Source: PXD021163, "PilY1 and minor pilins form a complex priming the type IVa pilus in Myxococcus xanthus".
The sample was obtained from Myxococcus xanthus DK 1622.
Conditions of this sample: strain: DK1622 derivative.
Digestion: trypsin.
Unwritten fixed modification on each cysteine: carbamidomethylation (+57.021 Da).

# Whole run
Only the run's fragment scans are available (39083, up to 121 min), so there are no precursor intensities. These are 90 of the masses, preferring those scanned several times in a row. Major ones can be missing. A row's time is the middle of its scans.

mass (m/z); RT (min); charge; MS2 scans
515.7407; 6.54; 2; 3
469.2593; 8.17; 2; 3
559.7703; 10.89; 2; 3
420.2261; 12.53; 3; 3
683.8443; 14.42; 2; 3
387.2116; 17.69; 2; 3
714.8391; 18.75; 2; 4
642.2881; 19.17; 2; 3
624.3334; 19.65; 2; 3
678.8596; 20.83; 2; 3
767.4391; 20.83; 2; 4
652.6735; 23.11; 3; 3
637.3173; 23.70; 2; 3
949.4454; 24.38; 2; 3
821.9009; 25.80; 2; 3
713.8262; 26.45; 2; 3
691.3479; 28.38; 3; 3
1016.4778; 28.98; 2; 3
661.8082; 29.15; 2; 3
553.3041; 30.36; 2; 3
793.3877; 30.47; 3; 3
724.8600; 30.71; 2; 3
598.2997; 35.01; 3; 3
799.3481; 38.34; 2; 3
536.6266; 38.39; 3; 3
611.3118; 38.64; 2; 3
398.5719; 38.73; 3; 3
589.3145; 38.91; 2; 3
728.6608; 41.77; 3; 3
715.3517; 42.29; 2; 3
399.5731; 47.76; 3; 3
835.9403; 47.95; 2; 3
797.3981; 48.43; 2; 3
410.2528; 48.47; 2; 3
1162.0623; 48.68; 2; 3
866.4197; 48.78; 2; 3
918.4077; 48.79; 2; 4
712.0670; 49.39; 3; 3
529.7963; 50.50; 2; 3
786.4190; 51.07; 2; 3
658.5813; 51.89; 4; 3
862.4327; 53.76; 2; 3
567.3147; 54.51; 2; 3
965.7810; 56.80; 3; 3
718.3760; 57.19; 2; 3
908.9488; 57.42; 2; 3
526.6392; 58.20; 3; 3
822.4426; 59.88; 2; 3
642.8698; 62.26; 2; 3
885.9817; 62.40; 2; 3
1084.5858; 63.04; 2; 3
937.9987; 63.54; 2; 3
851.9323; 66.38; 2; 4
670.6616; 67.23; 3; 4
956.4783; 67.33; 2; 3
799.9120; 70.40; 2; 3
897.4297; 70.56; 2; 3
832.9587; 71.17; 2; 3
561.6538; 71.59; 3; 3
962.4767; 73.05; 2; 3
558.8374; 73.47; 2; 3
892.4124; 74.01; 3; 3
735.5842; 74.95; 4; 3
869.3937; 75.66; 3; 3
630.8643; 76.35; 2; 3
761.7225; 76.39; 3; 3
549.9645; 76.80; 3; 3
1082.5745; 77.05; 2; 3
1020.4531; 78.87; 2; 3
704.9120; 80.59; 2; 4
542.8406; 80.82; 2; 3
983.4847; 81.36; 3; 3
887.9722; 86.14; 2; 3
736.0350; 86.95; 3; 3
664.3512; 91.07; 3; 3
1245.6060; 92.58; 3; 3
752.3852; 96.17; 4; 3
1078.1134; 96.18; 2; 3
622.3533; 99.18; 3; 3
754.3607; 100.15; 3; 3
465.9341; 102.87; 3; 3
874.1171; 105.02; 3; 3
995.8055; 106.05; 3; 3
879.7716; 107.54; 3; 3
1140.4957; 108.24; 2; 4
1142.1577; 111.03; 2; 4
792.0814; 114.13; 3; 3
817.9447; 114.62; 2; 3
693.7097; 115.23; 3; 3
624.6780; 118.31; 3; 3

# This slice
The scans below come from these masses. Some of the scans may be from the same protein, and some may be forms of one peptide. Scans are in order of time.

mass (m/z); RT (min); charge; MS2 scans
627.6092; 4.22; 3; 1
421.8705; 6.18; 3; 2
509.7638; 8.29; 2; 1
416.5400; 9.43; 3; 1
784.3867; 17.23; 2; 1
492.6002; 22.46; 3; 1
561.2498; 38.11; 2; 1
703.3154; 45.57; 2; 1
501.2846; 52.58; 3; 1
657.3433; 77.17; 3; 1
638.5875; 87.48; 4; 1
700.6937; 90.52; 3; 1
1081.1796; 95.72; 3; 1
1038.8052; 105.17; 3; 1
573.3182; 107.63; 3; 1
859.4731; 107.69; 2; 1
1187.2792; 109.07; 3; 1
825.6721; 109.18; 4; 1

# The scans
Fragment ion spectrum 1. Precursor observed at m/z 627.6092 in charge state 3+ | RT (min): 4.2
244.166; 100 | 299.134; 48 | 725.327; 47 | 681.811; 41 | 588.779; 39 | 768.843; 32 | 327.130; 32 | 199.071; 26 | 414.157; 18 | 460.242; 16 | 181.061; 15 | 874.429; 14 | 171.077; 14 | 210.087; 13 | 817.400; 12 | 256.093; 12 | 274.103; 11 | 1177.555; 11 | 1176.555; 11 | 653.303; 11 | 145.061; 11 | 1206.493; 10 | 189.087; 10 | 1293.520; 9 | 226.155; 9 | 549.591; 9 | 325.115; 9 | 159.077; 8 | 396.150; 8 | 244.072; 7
Assigned peaks:
y2 +PK	244.166
y4 +SE	460.242
y8	817.400
y9 +G	874.429
y13	1176.555
y13(2+)	588.779
y14(2+) +E	653.303
y15(2+) +G	681.811
y16(2+) +S	725.327
y17(2+) +S	768.843
b3 +ESG	274.103
y2-H2O	226.155
b2-H2O	199.071
b3-H2O	256.093
b4-H2O	327.130
b5-H2O	414.157
a2	189.087
internal SG	145.061
internal AS	159.077
y13 M+1	1177.555
Candidates:
* ESGASSGEGGSTGGGKDSEPK [99%]
Protein: Membrane protein (MXAN_6520, Q1CY80)

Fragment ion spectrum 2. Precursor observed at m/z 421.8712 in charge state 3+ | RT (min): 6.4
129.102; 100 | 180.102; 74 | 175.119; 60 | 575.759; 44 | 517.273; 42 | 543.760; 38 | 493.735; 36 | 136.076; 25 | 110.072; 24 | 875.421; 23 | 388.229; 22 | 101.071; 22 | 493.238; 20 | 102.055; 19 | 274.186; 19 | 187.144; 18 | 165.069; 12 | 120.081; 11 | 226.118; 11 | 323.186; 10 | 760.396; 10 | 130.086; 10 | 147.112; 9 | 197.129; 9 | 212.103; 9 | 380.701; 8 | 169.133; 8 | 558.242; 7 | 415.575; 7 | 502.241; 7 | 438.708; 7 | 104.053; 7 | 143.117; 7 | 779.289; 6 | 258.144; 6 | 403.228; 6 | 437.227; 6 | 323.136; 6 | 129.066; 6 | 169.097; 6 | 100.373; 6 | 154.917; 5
Assigned peaks:
y1 +R	175.119
y2 +V	274.186
y3 +N	388.229
y4 +E	517.273
y5(2+) +K	323.186
y6 +D	760.396
y6(2+)	380.701
y7 +D	875.421
y8(2+) +Q	502.241
y9(2+) +M(ox)	575.759
y8-H2O(2+)	493.238
y8-NH3(2+)	493.735
y9-CH4SO(2+)	543.760
b2-CH4SO	197.129
imm(Q)	101.071
imm(E)	102.055
imm(M)	104.053
Candidates:
* IM(ox)QDDKENVR [99%]
Protein: Membrane protein (MXAN_6520, Q1CY80)

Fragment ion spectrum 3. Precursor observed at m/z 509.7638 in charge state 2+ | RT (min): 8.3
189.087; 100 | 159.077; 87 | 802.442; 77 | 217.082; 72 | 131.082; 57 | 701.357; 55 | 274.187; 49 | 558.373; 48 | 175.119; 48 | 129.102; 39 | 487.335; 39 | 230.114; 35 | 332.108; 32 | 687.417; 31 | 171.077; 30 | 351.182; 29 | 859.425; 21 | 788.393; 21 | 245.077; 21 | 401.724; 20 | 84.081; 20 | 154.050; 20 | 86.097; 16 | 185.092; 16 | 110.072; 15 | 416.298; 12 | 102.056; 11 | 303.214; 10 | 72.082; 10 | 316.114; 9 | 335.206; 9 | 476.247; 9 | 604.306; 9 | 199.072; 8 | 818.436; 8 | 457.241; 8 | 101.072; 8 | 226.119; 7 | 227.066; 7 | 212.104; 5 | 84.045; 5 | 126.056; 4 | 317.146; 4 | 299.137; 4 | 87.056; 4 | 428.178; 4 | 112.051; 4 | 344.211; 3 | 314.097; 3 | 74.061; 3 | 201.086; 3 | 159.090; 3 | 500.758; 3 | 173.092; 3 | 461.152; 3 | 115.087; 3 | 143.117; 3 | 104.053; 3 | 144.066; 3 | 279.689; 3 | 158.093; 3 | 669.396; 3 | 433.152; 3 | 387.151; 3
Assigned peaks:
y1 +R	175.119
y2 +K	303.214
y3 +L	416.298
y4 +A	487.335
y5 +A	558.373
y5(2+)	279.689
y6 +E	687.417
y6(2+)	344.211
y7 +D	802.442
y7(2+)	401.724
b2 +SE	217.082
b3 +D	332.108
b4 +E	461.152
y1-NH3	158.093
y6-H2O(2+)	335.206
y8-H2O(2+)	457.241
b2-H2O	199.072
b3-H2O	314.097
a2	189.087
precursor-H2O(2+)	500.758
internal EA-CO	173.092
internal EA	201.086
internal ED-H2O	227.066
internal ED	245.077
internal DEA	316.114
internal DEAA	387.151
imm(E-H2O)	84.045
imm(K-NH3)	84.081
imm(L/I)	86.097
imm(E)	102.056
Candidates:
* SEDEAALKR [99%]
Protein: Membrane protein (MXAN_6520, Q1CY80)

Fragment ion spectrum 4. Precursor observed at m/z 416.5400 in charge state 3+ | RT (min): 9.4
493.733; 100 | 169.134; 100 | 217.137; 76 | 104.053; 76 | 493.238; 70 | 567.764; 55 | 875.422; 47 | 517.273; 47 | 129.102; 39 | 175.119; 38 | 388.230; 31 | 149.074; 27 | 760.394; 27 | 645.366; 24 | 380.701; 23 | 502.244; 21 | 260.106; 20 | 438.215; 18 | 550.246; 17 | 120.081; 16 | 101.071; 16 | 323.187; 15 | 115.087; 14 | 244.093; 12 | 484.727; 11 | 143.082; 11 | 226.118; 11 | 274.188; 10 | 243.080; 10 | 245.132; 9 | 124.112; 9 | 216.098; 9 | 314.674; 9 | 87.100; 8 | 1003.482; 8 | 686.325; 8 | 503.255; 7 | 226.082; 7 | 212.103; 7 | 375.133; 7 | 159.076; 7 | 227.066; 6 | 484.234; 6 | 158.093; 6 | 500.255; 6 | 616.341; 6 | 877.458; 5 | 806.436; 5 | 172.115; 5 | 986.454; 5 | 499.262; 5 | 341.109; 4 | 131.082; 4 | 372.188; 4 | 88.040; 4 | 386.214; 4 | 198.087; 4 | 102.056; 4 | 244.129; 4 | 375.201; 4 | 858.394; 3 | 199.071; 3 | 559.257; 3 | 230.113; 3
Against scan 2, the neutral mass is about 15.99 Da lighter. Shared peaks include that scan's y2, y3, y4, y5(2+), y6, y6(2+), y7 and y8(2+). Shifted by that mass, divided by the ion's charge: that scan's y9(2+) to 567.764.
Assigned peaks:
y1 +R	175.119
y2 +V	274.188
y3 +N	388.230
y4 +E	517.273
y5 +K	645.366
y5(2+)	323.187
y6 +D	760.394
y6(2+)	380.701
y7 +D	875.422
y7(2+)	438.215
y8 +Q	1003.482
y8(2+)	502.244
y9(2+) +M	567.764
b2 +IM	245.132
y1-NH3	158.093
y4-H2O	499.262
y5-NH3(2+)	314.674
y6-NH3(2+)	372.188
y7-NH3	858.394
y8-NH3	986.454
y8-H2O(2+)	493.238
y8-NH3(2+)	493.733
y9-NH3(2+)	559.257
a2	217.137
internal QD-CO	216.098
internal QD	244.093
internal DK	244.129
internal MQ	260.106
internal MQD	375.133
imm(D)	88.040
imm(Q)	101.071
imm(E)	102.056
imm(M)	104.053
Candidates:
* IMQDDKENVR [99%]
Protein: Membrane protein (MXAN_6520, Q1CY80)

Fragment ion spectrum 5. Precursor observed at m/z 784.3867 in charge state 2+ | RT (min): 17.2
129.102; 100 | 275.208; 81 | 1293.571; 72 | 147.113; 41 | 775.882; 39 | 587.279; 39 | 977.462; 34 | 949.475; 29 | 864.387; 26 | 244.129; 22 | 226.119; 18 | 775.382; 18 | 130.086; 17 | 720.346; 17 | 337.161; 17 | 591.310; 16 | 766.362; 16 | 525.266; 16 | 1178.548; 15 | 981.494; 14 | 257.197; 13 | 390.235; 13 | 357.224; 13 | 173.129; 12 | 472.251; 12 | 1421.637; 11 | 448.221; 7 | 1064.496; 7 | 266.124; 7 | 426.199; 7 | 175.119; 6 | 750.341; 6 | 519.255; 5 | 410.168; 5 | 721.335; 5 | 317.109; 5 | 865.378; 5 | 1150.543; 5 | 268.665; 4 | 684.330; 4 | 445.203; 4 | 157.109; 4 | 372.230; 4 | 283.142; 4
Assigned peaks:
y1 +K	147.113
y2 +K	275.208
y3 +D	390.235
y5 +SN	591.310
y8 +YNI	981.494
y11(2+) +RDD	684.330
b3 +SIR	357.224
b4 +D	472.251
b5 +D	587.279
b6 +Y	750.341
b7 +N	864.387
b8 +I	977.462
b9 +S	1064.496
b10 +N	1178.548
b11 +D	1293.571
y1-H2O	129.102
y1-NH3	130.086
y2-H2O	257.197
a2	173.129
a8	949.475
a10	1150.543
precursor-H2O(2+)	775.382
precursor-NH3(2+)	775.882
internal DK	244.129
internal SND	317.109
internal SNDK	445.203
Candidates:
* SIRDDYNISNDKK [99%]
Protein: Membrane protein (MXAN_6520, Q1CY80)

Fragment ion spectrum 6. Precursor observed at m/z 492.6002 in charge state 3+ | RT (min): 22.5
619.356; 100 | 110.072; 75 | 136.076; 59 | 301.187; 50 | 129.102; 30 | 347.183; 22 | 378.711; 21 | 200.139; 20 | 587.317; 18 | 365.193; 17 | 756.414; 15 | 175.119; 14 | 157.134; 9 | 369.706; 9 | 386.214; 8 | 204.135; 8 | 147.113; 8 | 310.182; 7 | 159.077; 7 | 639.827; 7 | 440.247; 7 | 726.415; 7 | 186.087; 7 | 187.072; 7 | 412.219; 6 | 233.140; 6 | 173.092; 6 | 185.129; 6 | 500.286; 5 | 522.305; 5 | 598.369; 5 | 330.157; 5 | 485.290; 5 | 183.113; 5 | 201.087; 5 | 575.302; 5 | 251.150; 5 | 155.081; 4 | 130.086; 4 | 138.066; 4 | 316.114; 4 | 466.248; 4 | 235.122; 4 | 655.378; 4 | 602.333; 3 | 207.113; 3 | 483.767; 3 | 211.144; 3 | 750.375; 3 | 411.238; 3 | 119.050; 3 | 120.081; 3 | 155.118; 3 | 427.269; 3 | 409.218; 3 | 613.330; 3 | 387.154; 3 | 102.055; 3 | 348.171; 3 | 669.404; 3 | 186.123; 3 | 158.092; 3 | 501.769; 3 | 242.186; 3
Assigned peaks:
y1 +K	147.113
y2 +G	204.135
y3 +P	301.187
y5 +AQ	500.286
y6 +S	587.317
y7 +Y	750.375
b2 +LK	242.186
b4 +GQ	427.269
b6 +ID	655.378
b7 +A	726.415
y1-H2O	129.102
y1-NH3	130.086
y2-H2O	186.123
y4-H2O	411.238
y4-NH3	412.219
imm(Y)	136.076
Candidates:
* LKGQIDAYSAQPGK [99%]
Protein: Membrane protein (MXAN_6520, Q1CY80)

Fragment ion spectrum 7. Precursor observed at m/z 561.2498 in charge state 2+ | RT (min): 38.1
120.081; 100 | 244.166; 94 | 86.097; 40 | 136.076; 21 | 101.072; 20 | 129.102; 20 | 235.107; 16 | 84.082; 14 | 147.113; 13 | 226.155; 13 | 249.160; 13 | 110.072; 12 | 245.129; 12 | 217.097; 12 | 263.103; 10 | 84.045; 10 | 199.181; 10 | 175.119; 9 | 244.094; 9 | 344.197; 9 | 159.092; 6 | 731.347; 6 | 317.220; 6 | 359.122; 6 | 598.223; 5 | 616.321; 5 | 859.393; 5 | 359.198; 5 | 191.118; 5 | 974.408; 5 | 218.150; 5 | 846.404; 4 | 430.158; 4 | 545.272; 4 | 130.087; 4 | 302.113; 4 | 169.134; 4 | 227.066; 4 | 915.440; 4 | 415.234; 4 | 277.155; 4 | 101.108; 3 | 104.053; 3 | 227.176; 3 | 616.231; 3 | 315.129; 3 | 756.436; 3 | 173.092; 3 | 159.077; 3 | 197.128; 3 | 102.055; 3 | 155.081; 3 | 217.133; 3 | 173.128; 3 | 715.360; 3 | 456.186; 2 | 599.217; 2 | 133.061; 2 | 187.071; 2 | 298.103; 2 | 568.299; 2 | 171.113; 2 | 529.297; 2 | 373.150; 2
Assigned peaks:
y1 +K	147.113
y2 +P	244.166
y3 +D	359.198
y4 +W	545.272
y6 +DA	731.347
y7 +Q	859.393
y8 +D	974.408
b2 +FD	263.103
y1-H2O	129.102
y1-NH3	130.087
y2-H2O	226.155
b3-H2O	373.150
a2	235.107
internal DA-CO	159.077
internal DA	187.071
internal DQ	244.094
internal WD	302.113
internal QDA	315.129
internal DQD	359.122
internal DQDA	430.158
imm(Q-NH3)	84.045
imm(K-NH3)	84.082
imm(Q)	101.072
imm(K)	101.108
imm(F)	120.081
imm(W)	159.092
Candidates:
* FDQDAWDPK [99%]
Protein: Membrane protein (MXAN_6520, Q1CY80)

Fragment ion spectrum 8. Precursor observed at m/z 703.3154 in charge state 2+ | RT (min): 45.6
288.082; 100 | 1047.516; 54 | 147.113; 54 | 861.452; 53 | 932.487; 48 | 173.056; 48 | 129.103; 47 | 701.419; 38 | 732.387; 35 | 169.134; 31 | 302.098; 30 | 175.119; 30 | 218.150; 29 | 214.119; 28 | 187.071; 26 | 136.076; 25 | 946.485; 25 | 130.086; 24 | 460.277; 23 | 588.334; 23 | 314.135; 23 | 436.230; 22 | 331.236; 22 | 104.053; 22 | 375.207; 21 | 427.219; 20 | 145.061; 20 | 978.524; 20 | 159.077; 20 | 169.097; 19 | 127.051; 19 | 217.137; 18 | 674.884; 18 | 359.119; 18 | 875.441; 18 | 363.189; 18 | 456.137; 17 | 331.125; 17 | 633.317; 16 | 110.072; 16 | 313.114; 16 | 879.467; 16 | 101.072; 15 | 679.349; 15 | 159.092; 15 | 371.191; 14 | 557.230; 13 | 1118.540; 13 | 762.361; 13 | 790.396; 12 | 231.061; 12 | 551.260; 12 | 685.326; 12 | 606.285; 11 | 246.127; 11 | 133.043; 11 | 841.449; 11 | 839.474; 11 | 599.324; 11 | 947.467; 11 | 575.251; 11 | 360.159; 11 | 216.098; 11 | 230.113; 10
Assigned peaks:
y1 +K	147.113
y2 +A	218.150
y3 +L	331.236
y4 +E	460.277
y5 +Q	588.334
y6 +L	701.419
y7 +C	861.452
y8 +A	932.487
y9 +D	1047.516
b2 +GD	173.056
b3 +D	288.082
b4 +A	359.119
y1-H2O	129.103
y1-NH3	130.086
y10-NH3(2+)	551.260
b5-H2O	456.137
a2	145.061
a4	331.125
internal DA-CO	159.077
internal DA	187.071
internal DD	231.061
internal DDA	302.098
internal LQE	371.191
imm(Q)	101.072
imm(C(cam))	133.043
Candidates:
* GDDADACLQELAK [99%]
Protein: Phosphocarrier protein HPR (ptsH, Q1CY70)

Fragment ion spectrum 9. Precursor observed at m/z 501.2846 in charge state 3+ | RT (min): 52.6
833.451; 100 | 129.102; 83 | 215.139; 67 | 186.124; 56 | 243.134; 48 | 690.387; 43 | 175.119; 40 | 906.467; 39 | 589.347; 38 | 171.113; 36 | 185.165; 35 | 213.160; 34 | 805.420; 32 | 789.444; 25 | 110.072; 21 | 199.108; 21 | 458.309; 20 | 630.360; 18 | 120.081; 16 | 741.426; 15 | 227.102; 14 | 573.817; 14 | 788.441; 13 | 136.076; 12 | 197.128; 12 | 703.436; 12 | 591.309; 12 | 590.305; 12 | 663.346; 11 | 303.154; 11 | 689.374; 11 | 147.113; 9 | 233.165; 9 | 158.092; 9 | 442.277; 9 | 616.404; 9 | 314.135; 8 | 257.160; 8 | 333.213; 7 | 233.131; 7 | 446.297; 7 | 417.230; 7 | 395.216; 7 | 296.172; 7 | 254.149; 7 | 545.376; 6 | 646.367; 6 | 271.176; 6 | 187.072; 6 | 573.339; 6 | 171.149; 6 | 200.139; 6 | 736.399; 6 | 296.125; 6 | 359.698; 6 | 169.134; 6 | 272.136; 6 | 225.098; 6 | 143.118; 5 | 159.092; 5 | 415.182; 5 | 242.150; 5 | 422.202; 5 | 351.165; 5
Assigned peaks:
y1 +R	175.119
y4 +VAI	458.309
y5 +D	573.339
y6 +Y	736.399
y7 +P	833.451
y7(2+)	417.230
y11(2+)	573.817
y12(2+) +L	630.360
b2 +LE	243.134
y1-NH3	158.092
y2-NH3	271.176
y6-H2O(2+)	359.698
a2	215.139
internal LGA	242.150
internal AGK	257.160
imm(Y)	136.076
Candidates:
* LELGAGKPYDVAIR [99%]
Protein: Membrane protein (MXAN_6520, Q1CY80)

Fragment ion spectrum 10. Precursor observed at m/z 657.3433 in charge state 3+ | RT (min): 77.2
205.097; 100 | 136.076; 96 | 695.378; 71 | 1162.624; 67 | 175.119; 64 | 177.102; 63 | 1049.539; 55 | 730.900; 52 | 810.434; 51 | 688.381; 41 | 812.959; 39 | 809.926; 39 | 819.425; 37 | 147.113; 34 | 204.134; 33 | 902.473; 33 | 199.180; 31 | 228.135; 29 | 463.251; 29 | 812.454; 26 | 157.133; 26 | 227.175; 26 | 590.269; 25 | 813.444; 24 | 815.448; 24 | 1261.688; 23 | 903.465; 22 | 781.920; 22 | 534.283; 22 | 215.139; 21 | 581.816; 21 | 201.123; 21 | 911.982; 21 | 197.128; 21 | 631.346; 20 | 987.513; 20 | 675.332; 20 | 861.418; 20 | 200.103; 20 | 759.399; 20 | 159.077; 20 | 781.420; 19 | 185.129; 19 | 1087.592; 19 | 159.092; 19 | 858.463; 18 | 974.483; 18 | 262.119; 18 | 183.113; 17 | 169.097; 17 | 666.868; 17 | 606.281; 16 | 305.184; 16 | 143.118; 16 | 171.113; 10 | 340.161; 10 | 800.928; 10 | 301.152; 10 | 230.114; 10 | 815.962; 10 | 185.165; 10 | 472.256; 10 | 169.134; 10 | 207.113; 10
Assigned peaks:
y1 +K	147.113
y2 +G	204.134
y3 +T	305.184
y5 +GT	463.251
y7 +PD	675.332
y9 +AR	902.473
y10 +F	1049.539
y11 +L	1162.624
y11(2+)	581.816
y12 +V	1261.688
y12(2+)	631.346
y13(2+) +A	666.868
y14(2+) +G	695.378
y15(2+) +A	730.900
y16(2+) +T	781.420
y17(2+) +G	809.926
y19(2+) +GF	911.982
b2 +FG	205.097
y17-H2O(2+)	800.928
b10-H2O	903.465
a2	177.102
internal AV-CO	143.118
internal GT	159.077
internal AV	171.113
internal AGA	200.103
internal GAV	228.135
internal GTA	230.114
internal GFG	262.119
internal TAGA	301.152
y16(2+) M+1	781.920
y17(2+) M+1	810.434
Candidates:
* FGFGTAGAVLFARPDGTTGK [99%]
Protein: Lipoprotein (MXAN_2866, Q1D8E6)

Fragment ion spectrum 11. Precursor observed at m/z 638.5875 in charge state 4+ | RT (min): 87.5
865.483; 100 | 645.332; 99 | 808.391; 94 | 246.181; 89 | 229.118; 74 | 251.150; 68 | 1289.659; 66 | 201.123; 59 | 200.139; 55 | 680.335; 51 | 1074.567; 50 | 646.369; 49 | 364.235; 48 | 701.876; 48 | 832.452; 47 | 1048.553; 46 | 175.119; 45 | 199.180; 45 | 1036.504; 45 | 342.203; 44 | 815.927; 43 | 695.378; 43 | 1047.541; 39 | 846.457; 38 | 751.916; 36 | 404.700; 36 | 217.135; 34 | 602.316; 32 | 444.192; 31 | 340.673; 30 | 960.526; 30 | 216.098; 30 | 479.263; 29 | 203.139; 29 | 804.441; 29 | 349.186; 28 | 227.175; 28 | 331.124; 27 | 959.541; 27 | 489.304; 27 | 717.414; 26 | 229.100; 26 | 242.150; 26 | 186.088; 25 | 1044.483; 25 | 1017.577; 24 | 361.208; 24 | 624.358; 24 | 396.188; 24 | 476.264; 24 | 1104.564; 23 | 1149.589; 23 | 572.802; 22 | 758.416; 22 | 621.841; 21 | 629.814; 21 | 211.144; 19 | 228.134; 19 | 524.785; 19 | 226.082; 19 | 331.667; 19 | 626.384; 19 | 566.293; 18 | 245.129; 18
Assigned peaks:
y2 +VK	246.181
y3 +D	361.208
y4 +K	489.304
y6 +EV	717.414
y7 +E	846.457
y8 +L	959.541
y9 +D	1074.567
y11 +SQ	1289.659
y11(2+)	645.332
y12(2+) +I	701.876
y13(2+) +L	758.416
y14(2+) +D	815.927
b2 +LH	251.150
b3 +I	364.235
b4 +N(deam)	479.263
b5 +S	566.293
b6 +N	680.335
b6(2+)	340.673
b7 +Q	808.391
b7(2+)	404.700
b9 +LD	1036.504
b10 +L	1149.589
b6-H2O(2+)	331.667
b7-NH3(2+)	396.188
internal LI-CO	199.180
internal IS	201.123
internal SQ	216.098
internal LI	227.175
internal IN(deam)	229.118
internal QL	242.150
internal SQD	331.124
internal LDL	342.203
Candidates:
* LHIN(deam)SNQLDLISQDLEEVKDVK [98%]
Protein: Membrane protein (MXAN_6520, Q1CY80)

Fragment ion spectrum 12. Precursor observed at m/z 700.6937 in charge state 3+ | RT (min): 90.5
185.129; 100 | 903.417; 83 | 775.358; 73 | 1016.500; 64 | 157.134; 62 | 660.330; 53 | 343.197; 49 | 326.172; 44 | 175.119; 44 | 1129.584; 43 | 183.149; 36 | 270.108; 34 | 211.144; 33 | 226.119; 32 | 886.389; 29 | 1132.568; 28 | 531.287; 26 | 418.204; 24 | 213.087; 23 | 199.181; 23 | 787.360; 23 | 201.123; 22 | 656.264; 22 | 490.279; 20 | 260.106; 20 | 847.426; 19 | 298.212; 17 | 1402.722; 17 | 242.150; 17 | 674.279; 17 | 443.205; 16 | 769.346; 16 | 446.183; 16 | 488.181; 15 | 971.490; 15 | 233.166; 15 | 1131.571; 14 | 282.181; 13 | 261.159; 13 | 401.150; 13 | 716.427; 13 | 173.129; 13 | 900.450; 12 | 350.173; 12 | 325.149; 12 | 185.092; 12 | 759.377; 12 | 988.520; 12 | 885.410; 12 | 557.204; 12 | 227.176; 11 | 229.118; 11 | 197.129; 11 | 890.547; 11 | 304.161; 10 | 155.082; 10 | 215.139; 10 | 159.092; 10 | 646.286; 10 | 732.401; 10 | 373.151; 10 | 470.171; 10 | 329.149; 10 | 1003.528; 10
Assigned peaks:
y1 +R	175.119
y2 +E	304.161
y3 +N	418.204
y4 +I	531.287
y5 +E	660.330
y6 +D	775.358
y7 +Q	903.417
y8 +L	1016.500
y9 +L	1129.584
y12 +SSV	1402.722
b2 +AL	185.129
b3 +I	298.212
b10	971.490
y7-H2O	885.410
y7-NH3	886.389
y7-H2O(2+)	443.205
a2	157.134
internal IP-CO	183.149
internal PD-CO	185.092
internal LI-CO	199.181
internal IP	211.144
internal PD	213.087
internal LI	227.176
internal LQ	242.150
internal PDG	270.108
internal IPD	326.172
internal PDGM	401.150
internal PDGMS	488.181
Candidates:
* ALIPDGMSSVLLQDEINER [99%]
Protein: Membrane protein (MXAN_6520, Q1CY80)

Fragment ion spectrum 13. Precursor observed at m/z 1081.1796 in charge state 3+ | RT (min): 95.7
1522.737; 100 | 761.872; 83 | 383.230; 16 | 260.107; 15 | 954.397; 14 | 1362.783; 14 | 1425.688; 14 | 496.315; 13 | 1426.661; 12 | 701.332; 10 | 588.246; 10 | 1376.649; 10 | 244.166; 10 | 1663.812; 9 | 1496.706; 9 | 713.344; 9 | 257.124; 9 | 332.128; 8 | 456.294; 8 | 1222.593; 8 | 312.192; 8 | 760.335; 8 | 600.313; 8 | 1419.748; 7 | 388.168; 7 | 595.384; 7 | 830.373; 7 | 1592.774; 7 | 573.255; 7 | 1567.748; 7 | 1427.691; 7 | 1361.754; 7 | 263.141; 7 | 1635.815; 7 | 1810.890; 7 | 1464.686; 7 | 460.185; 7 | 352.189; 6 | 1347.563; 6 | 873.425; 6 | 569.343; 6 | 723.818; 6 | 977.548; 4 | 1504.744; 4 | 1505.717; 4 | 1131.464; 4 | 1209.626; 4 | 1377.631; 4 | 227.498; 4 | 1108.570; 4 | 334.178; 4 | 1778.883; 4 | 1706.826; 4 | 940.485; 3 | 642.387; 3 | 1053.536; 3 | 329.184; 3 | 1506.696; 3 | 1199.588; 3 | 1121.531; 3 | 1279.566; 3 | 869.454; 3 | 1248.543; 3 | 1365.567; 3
Assigned peaks:
y4	569.343
y7 +NAD	869.454
y8 +A	940.485
y10 +MQ	1199.588
y12 +PE	1425.688
y12(2+)	713.344
y13 +P	1522.737
y13(2+)	761.872
y14 +L	1635.815
b3 +AEM	332.128
b4 +Q	460.185
b5 +Q	588.246
b6 +L	701.332
b7 +E	830.373
b10 +DEG	1131.464
b12 +FS	1365.567
y5-NH3(2+)	334.178
y13-H2O	1504.744
y13-NH3	1505.717
b12-H2O	1347.563
internal QQ	257.124
internal MQ	260.107
internal SVAA	329.184
internal MQQ	388.168
Candidates:
* AEMQQLEDEGFSVAALPPEMQANADFFKK [99%]
Protein: Membrane protein (MXAN_6520, Q1CY80)

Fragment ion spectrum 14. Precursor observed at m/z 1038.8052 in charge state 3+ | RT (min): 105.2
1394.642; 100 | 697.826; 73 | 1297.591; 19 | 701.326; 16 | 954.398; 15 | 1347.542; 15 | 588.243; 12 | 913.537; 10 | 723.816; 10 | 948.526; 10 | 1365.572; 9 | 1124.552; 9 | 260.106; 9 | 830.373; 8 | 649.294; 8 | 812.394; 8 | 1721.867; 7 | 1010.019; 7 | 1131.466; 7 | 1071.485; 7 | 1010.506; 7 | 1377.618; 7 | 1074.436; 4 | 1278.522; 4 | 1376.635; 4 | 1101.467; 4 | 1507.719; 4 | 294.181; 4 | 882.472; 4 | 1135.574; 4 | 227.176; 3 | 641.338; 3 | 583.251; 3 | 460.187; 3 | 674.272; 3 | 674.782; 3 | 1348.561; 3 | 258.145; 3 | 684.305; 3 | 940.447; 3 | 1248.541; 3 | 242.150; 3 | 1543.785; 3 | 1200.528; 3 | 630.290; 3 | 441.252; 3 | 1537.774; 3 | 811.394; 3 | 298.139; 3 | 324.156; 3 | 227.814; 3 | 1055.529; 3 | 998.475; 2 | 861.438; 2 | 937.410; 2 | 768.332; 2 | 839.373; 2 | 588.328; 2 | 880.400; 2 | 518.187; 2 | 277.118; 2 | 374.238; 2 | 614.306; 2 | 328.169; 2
Assigned peaks:
y2 +FK	294.181
y3 +F	441.252
y7	812.394
y8 +Q	940.447
y9 +M	1071.485
y10 +E	1200.528
y11 +P	1297.591
y11(2+)	649.294
y12 +P	1394.642
y12(2+)	697.826
y13 +L	1507.719
b4	460.187
b5 +Q	588.243
b6 +L	701.326
b7 +E	830.373
b9 +DE	1074.436
b10 +G	1131.466
b11 +F	1278.522
b12 +S	1365.572
y12-H2O	1376.635
y12-NH3	1377.618
b6-NH3	684.305
b12-H2O	1347.542
b12-NH3	1348.561
internal QL	242.150
internal SVA	258.145
internal MQ	260.106
internal PPE	324.156
internal PPEMQ	583.251
Candidates:
* AEMQQLEDEGFSVAALPPEMQANADFFK isolated at M+1 [90%]
Protein: Membrane protein (MXAN_6520, Q1CY80)

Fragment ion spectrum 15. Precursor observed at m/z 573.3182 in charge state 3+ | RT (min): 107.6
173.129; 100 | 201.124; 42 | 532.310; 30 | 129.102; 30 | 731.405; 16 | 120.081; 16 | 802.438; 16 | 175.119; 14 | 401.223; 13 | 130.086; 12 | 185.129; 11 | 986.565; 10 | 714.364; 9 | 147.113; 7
Assigned peaks:
y1 +K	147.113
y5	532.310
y7 +AQ	731.405
y8 +A	802.438
y10 +LA	986.565
b2 +SI	201.124
y1-H2O	129.102
y1-NH3	130.086
b7-H2O	714.364
a2	173.129
internal LA	185.129
internal IMGV	401.223
Candidates:
* SIMGVLMLAAAQGTQVK [90%]
Protein: Phosphocarrier protein HPR (ptsH, Q1CY70)

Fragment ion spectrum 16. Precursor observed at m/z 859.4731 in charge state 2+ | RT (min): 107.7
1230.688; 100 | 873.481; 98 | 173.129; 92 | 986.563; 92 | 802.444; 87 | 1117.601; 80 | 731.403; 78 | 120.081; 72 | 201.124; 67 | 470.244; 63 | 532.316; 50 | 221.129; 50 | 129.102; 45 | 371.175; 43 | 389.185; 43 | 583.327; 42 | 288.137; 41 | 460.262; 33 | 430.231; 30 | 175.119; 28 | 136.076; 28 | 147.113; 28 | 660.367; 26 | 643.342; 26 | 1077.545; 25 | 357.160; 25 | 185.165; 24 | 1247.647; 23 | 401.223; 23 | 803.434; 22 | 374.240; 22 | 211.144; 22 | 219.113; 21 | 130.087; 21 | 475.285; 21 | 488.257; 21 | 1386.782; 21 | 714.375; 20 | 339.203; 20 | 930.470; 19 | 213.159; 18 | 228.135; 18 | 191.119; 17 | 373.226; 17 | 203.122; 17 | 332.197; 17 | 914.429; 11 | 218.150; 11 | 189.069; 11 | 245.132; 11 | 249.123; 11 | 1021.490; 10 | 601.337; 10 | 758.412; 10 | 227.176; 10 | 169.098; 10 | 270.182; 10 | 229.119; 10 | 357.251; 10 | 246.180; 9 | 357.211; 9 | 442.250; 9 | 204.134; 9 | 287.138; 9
Same neutral mass as scan 15, in a different charge state and at about the same time. Shared peaks include scan 15's b2, y1, y5, y7, y8 and y10.
Assigned peaks:
y1 +K	147.113
y2 +V	246.180
y3 +Q	374.240
y4 +T	475.285
y5 +G	532.316
y6 +Q	660.367
y7 +A	731.403
y8 +A	802.444
y9 +A	873.481
y10 +L	986.563
y11 +M	1117.601
y12 +L	1230.688
y14 +GV	1386.782
b2 +SI	201.124
b4 +MG	389.185
b5 +V	488.257
b6 +L	601.337
y1-H2O	129.102
y1-NH3	130.087
y3-NH3	357.211
y6-NH3	643.342
b4-H2O	371.175
b5-H2O	470.244
b6-H2O	583.327
b7-H2O	714.375
a2	173.129
a5	460.262
internal VL-CO	185.165
internal MG	189.069
internal VL	213.159
internal QV	228.135
internal IM	245.132
internal GVL	270.182
internal MGV	288.137
internal IMGV	401.223
Candidates:
* SIMGVLMLAAAQGTQVK [99%]
Protein: Phosphocarrier protein HPR (ptsH, Q1CY70)

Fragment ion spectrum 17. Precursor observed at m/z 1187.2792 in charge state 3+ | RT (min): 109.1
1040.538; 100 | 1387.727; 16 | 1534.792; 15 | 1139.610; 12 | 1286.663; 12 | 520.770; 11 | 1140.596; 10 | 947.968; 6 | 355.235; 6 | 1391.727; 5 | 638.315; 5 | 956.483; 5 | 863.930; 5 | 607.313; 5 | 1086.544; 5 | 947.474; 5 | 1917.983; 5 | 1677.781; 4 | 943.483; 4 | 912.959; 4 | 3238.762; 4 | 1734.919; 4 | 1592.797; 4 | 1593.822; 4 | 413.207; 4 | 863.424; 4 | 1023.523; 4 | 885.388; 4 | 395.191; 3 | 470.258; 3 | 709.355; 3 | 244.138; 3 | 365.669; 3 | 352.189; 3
Assigned peaks:
y10	943.483
y11 +P	1040.538
y11(2+)	520.770
y12 +V	1139.610
y13 +F	1286.663
y14 +T	1387.727
y15 +F	1534.792
y17 +SI	1734.919
b15(2+)	863.424
b16(2+) +V	912.959
b17(2+) +S	956.483
b19(2+) +IF	1086.544
y11-NH3	1023.523
b17-H2O(2+)	947.474
b17-NH3(2+)	947.968
internal PPAE	395.191
b15(2+) M+1	863.930
Candidates:
* ELTQN(deam)AHKYPSIDQVVSIFTFVPPAETAAANAK isolated at M+1 [60%]
* ELTQNAHKYPSIDQ(deam)VVSIFTFVPPAETAAANAK isolated at M+1 [15%]
* ELTQ(deam)NAHKYPSIDQVVSIFTFVPPAETAAANAK isolated at M+1 [15%]
Protein: Membrane protein (MXAN_6520, Q1CY80)

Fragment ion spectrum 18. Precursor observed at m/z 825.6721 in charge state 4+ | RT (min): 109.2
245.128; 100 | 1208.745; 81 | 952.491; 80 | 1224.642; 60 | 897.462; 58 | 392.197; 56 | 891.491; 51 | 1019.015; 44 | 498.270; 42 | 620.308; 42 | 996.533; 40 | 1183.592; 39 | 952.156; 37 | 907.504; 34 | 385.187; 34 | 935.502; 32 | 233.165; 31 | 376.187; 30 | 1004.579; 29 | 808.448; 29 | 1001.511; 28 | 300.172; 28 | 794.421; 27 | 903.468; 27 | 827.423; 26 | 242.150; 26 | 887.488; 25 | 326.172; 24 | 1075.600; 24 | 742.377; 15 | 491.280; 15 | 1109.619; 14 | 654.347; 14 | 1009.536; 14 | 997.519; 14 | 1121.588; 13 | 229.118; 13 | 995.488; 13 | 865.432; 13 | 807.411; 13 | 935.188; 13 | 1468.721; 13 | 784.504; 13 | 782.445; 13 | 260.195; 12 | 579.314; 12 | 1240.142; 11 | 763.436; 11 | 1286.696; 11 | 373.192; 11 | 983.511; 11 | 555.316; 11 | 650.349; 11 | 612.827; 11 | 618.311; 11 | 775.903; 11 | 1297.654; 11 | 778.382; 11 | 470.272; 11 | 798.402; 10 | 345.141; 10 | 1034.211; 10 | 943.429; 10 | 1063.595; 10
Assigned peaks:
y5	491.280
y6 +Y	654.347
y7 +K	782.445
y8 +D	897.462
y9 +V	996.533
y10 +L	1109.619
y10(2+)	555.316
y11 +D	1224.642
y11(2+)	612.827
y13(2+) +MQ	742.377
y18(2+)	1019.015
y22(2+)	1183.592
y23(2+) +L	1240.142
y24(2+) +D	1297.654
y24(3+)	865.432
y26(3+) +FI	952.156
internal PVE	326.172
internal FID	376.187
internal PFF	392.197
internal PFFID	620.308
y26(3+) M+1	952.491
Candidates:
* SNPFFIDLGGSKPVELDMQDLVDKYSSIGK [90%]
Protein: Membrane protein (MXAN_6520, Q1CY80)

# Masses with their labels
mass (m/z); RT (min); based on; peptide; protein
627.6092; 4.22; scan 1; ESGASSGEGGSTGGGKDSEPK; Membrane protein (Q1CY80)
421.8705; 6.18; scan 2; IM(ox)QDDKENVR; Membrane protein (Q1CY80)
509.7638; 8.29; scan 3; SEDEAALKR; Membrane protein (Q1CY80)
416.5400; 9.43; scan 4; IMQDDKENVR; Membrane protein (Q1CY80)
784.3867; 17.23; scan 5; SIRDDYNISNDKK; Membrane protein (Q1CY80)
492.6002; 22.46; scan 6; LKGQIDAYSAQPGK; Membrane protein (Q1CY80)
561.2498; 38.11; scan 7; FDQDAWDPK; Membrane protein (Q1CY80)
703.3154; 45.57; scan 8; GDDADACLQELAK; ptsH
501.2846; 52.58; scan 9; LELGAGKPYDVAIR; Membrane protein (Q1CY80)
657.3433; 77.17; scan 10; FGFGTAGAVLFARPDGTTGK; Lipoprotein (Q1D8E6)
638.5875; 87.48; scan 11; LHIN(deam)SNQLDLISQDLEEVKDVK; Membrane protein (Q1CY80)
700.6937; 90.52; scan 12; ALIPDGMSSVLLQDEINER; Membrane protein (Q1CY80)
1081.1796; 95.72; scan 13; AEMQQLEDEGFSVAALPPEMQANADFFKK; Membrane protein (Q1CY80)
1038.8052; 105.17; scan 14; AEMQQLEDEGFSVAALPPEMQANADFFK isolated at M+1; Membrane protein (Q1CY80)
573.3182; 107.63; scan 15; SIMGVLMLAAAQGTQVK; ptsH
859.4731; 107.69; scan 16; SIMGVLMLAAAQGTQVK; ptsH
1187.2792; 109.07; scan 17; ELTQN(deam)AHKYPSIDQVVSIFTFVPPAETAAANAK isolated at M+1 (uncertain); Membrane protein (Q1CY80)
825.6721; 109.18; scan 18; SNPFFIDLGGSKPVELDMQDLVDKYSSIGK; Membrane protein (Q1CY80)

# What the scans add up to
- Scans 1, 2, 3, 4, 5, 6, 7, 9, 11, 12, 13, 14, 17 and 18: 13 peptides of Membrane protein (MXAN_6520, Q1CY80). These scans cover residues 46-67, 85-93, 101-110, 152-181, 183-195, 220-233, 349-362, 508-526, 550-582, 589-617, 685-693 and 872-892 of its 894 residues.
- Scans 8, 15 and 16: 2 peptides of Phosphocarrier protein HPR (ptsH, Q1CY70). These scans cover residues 53-69 and 74-86 of its 96 residues.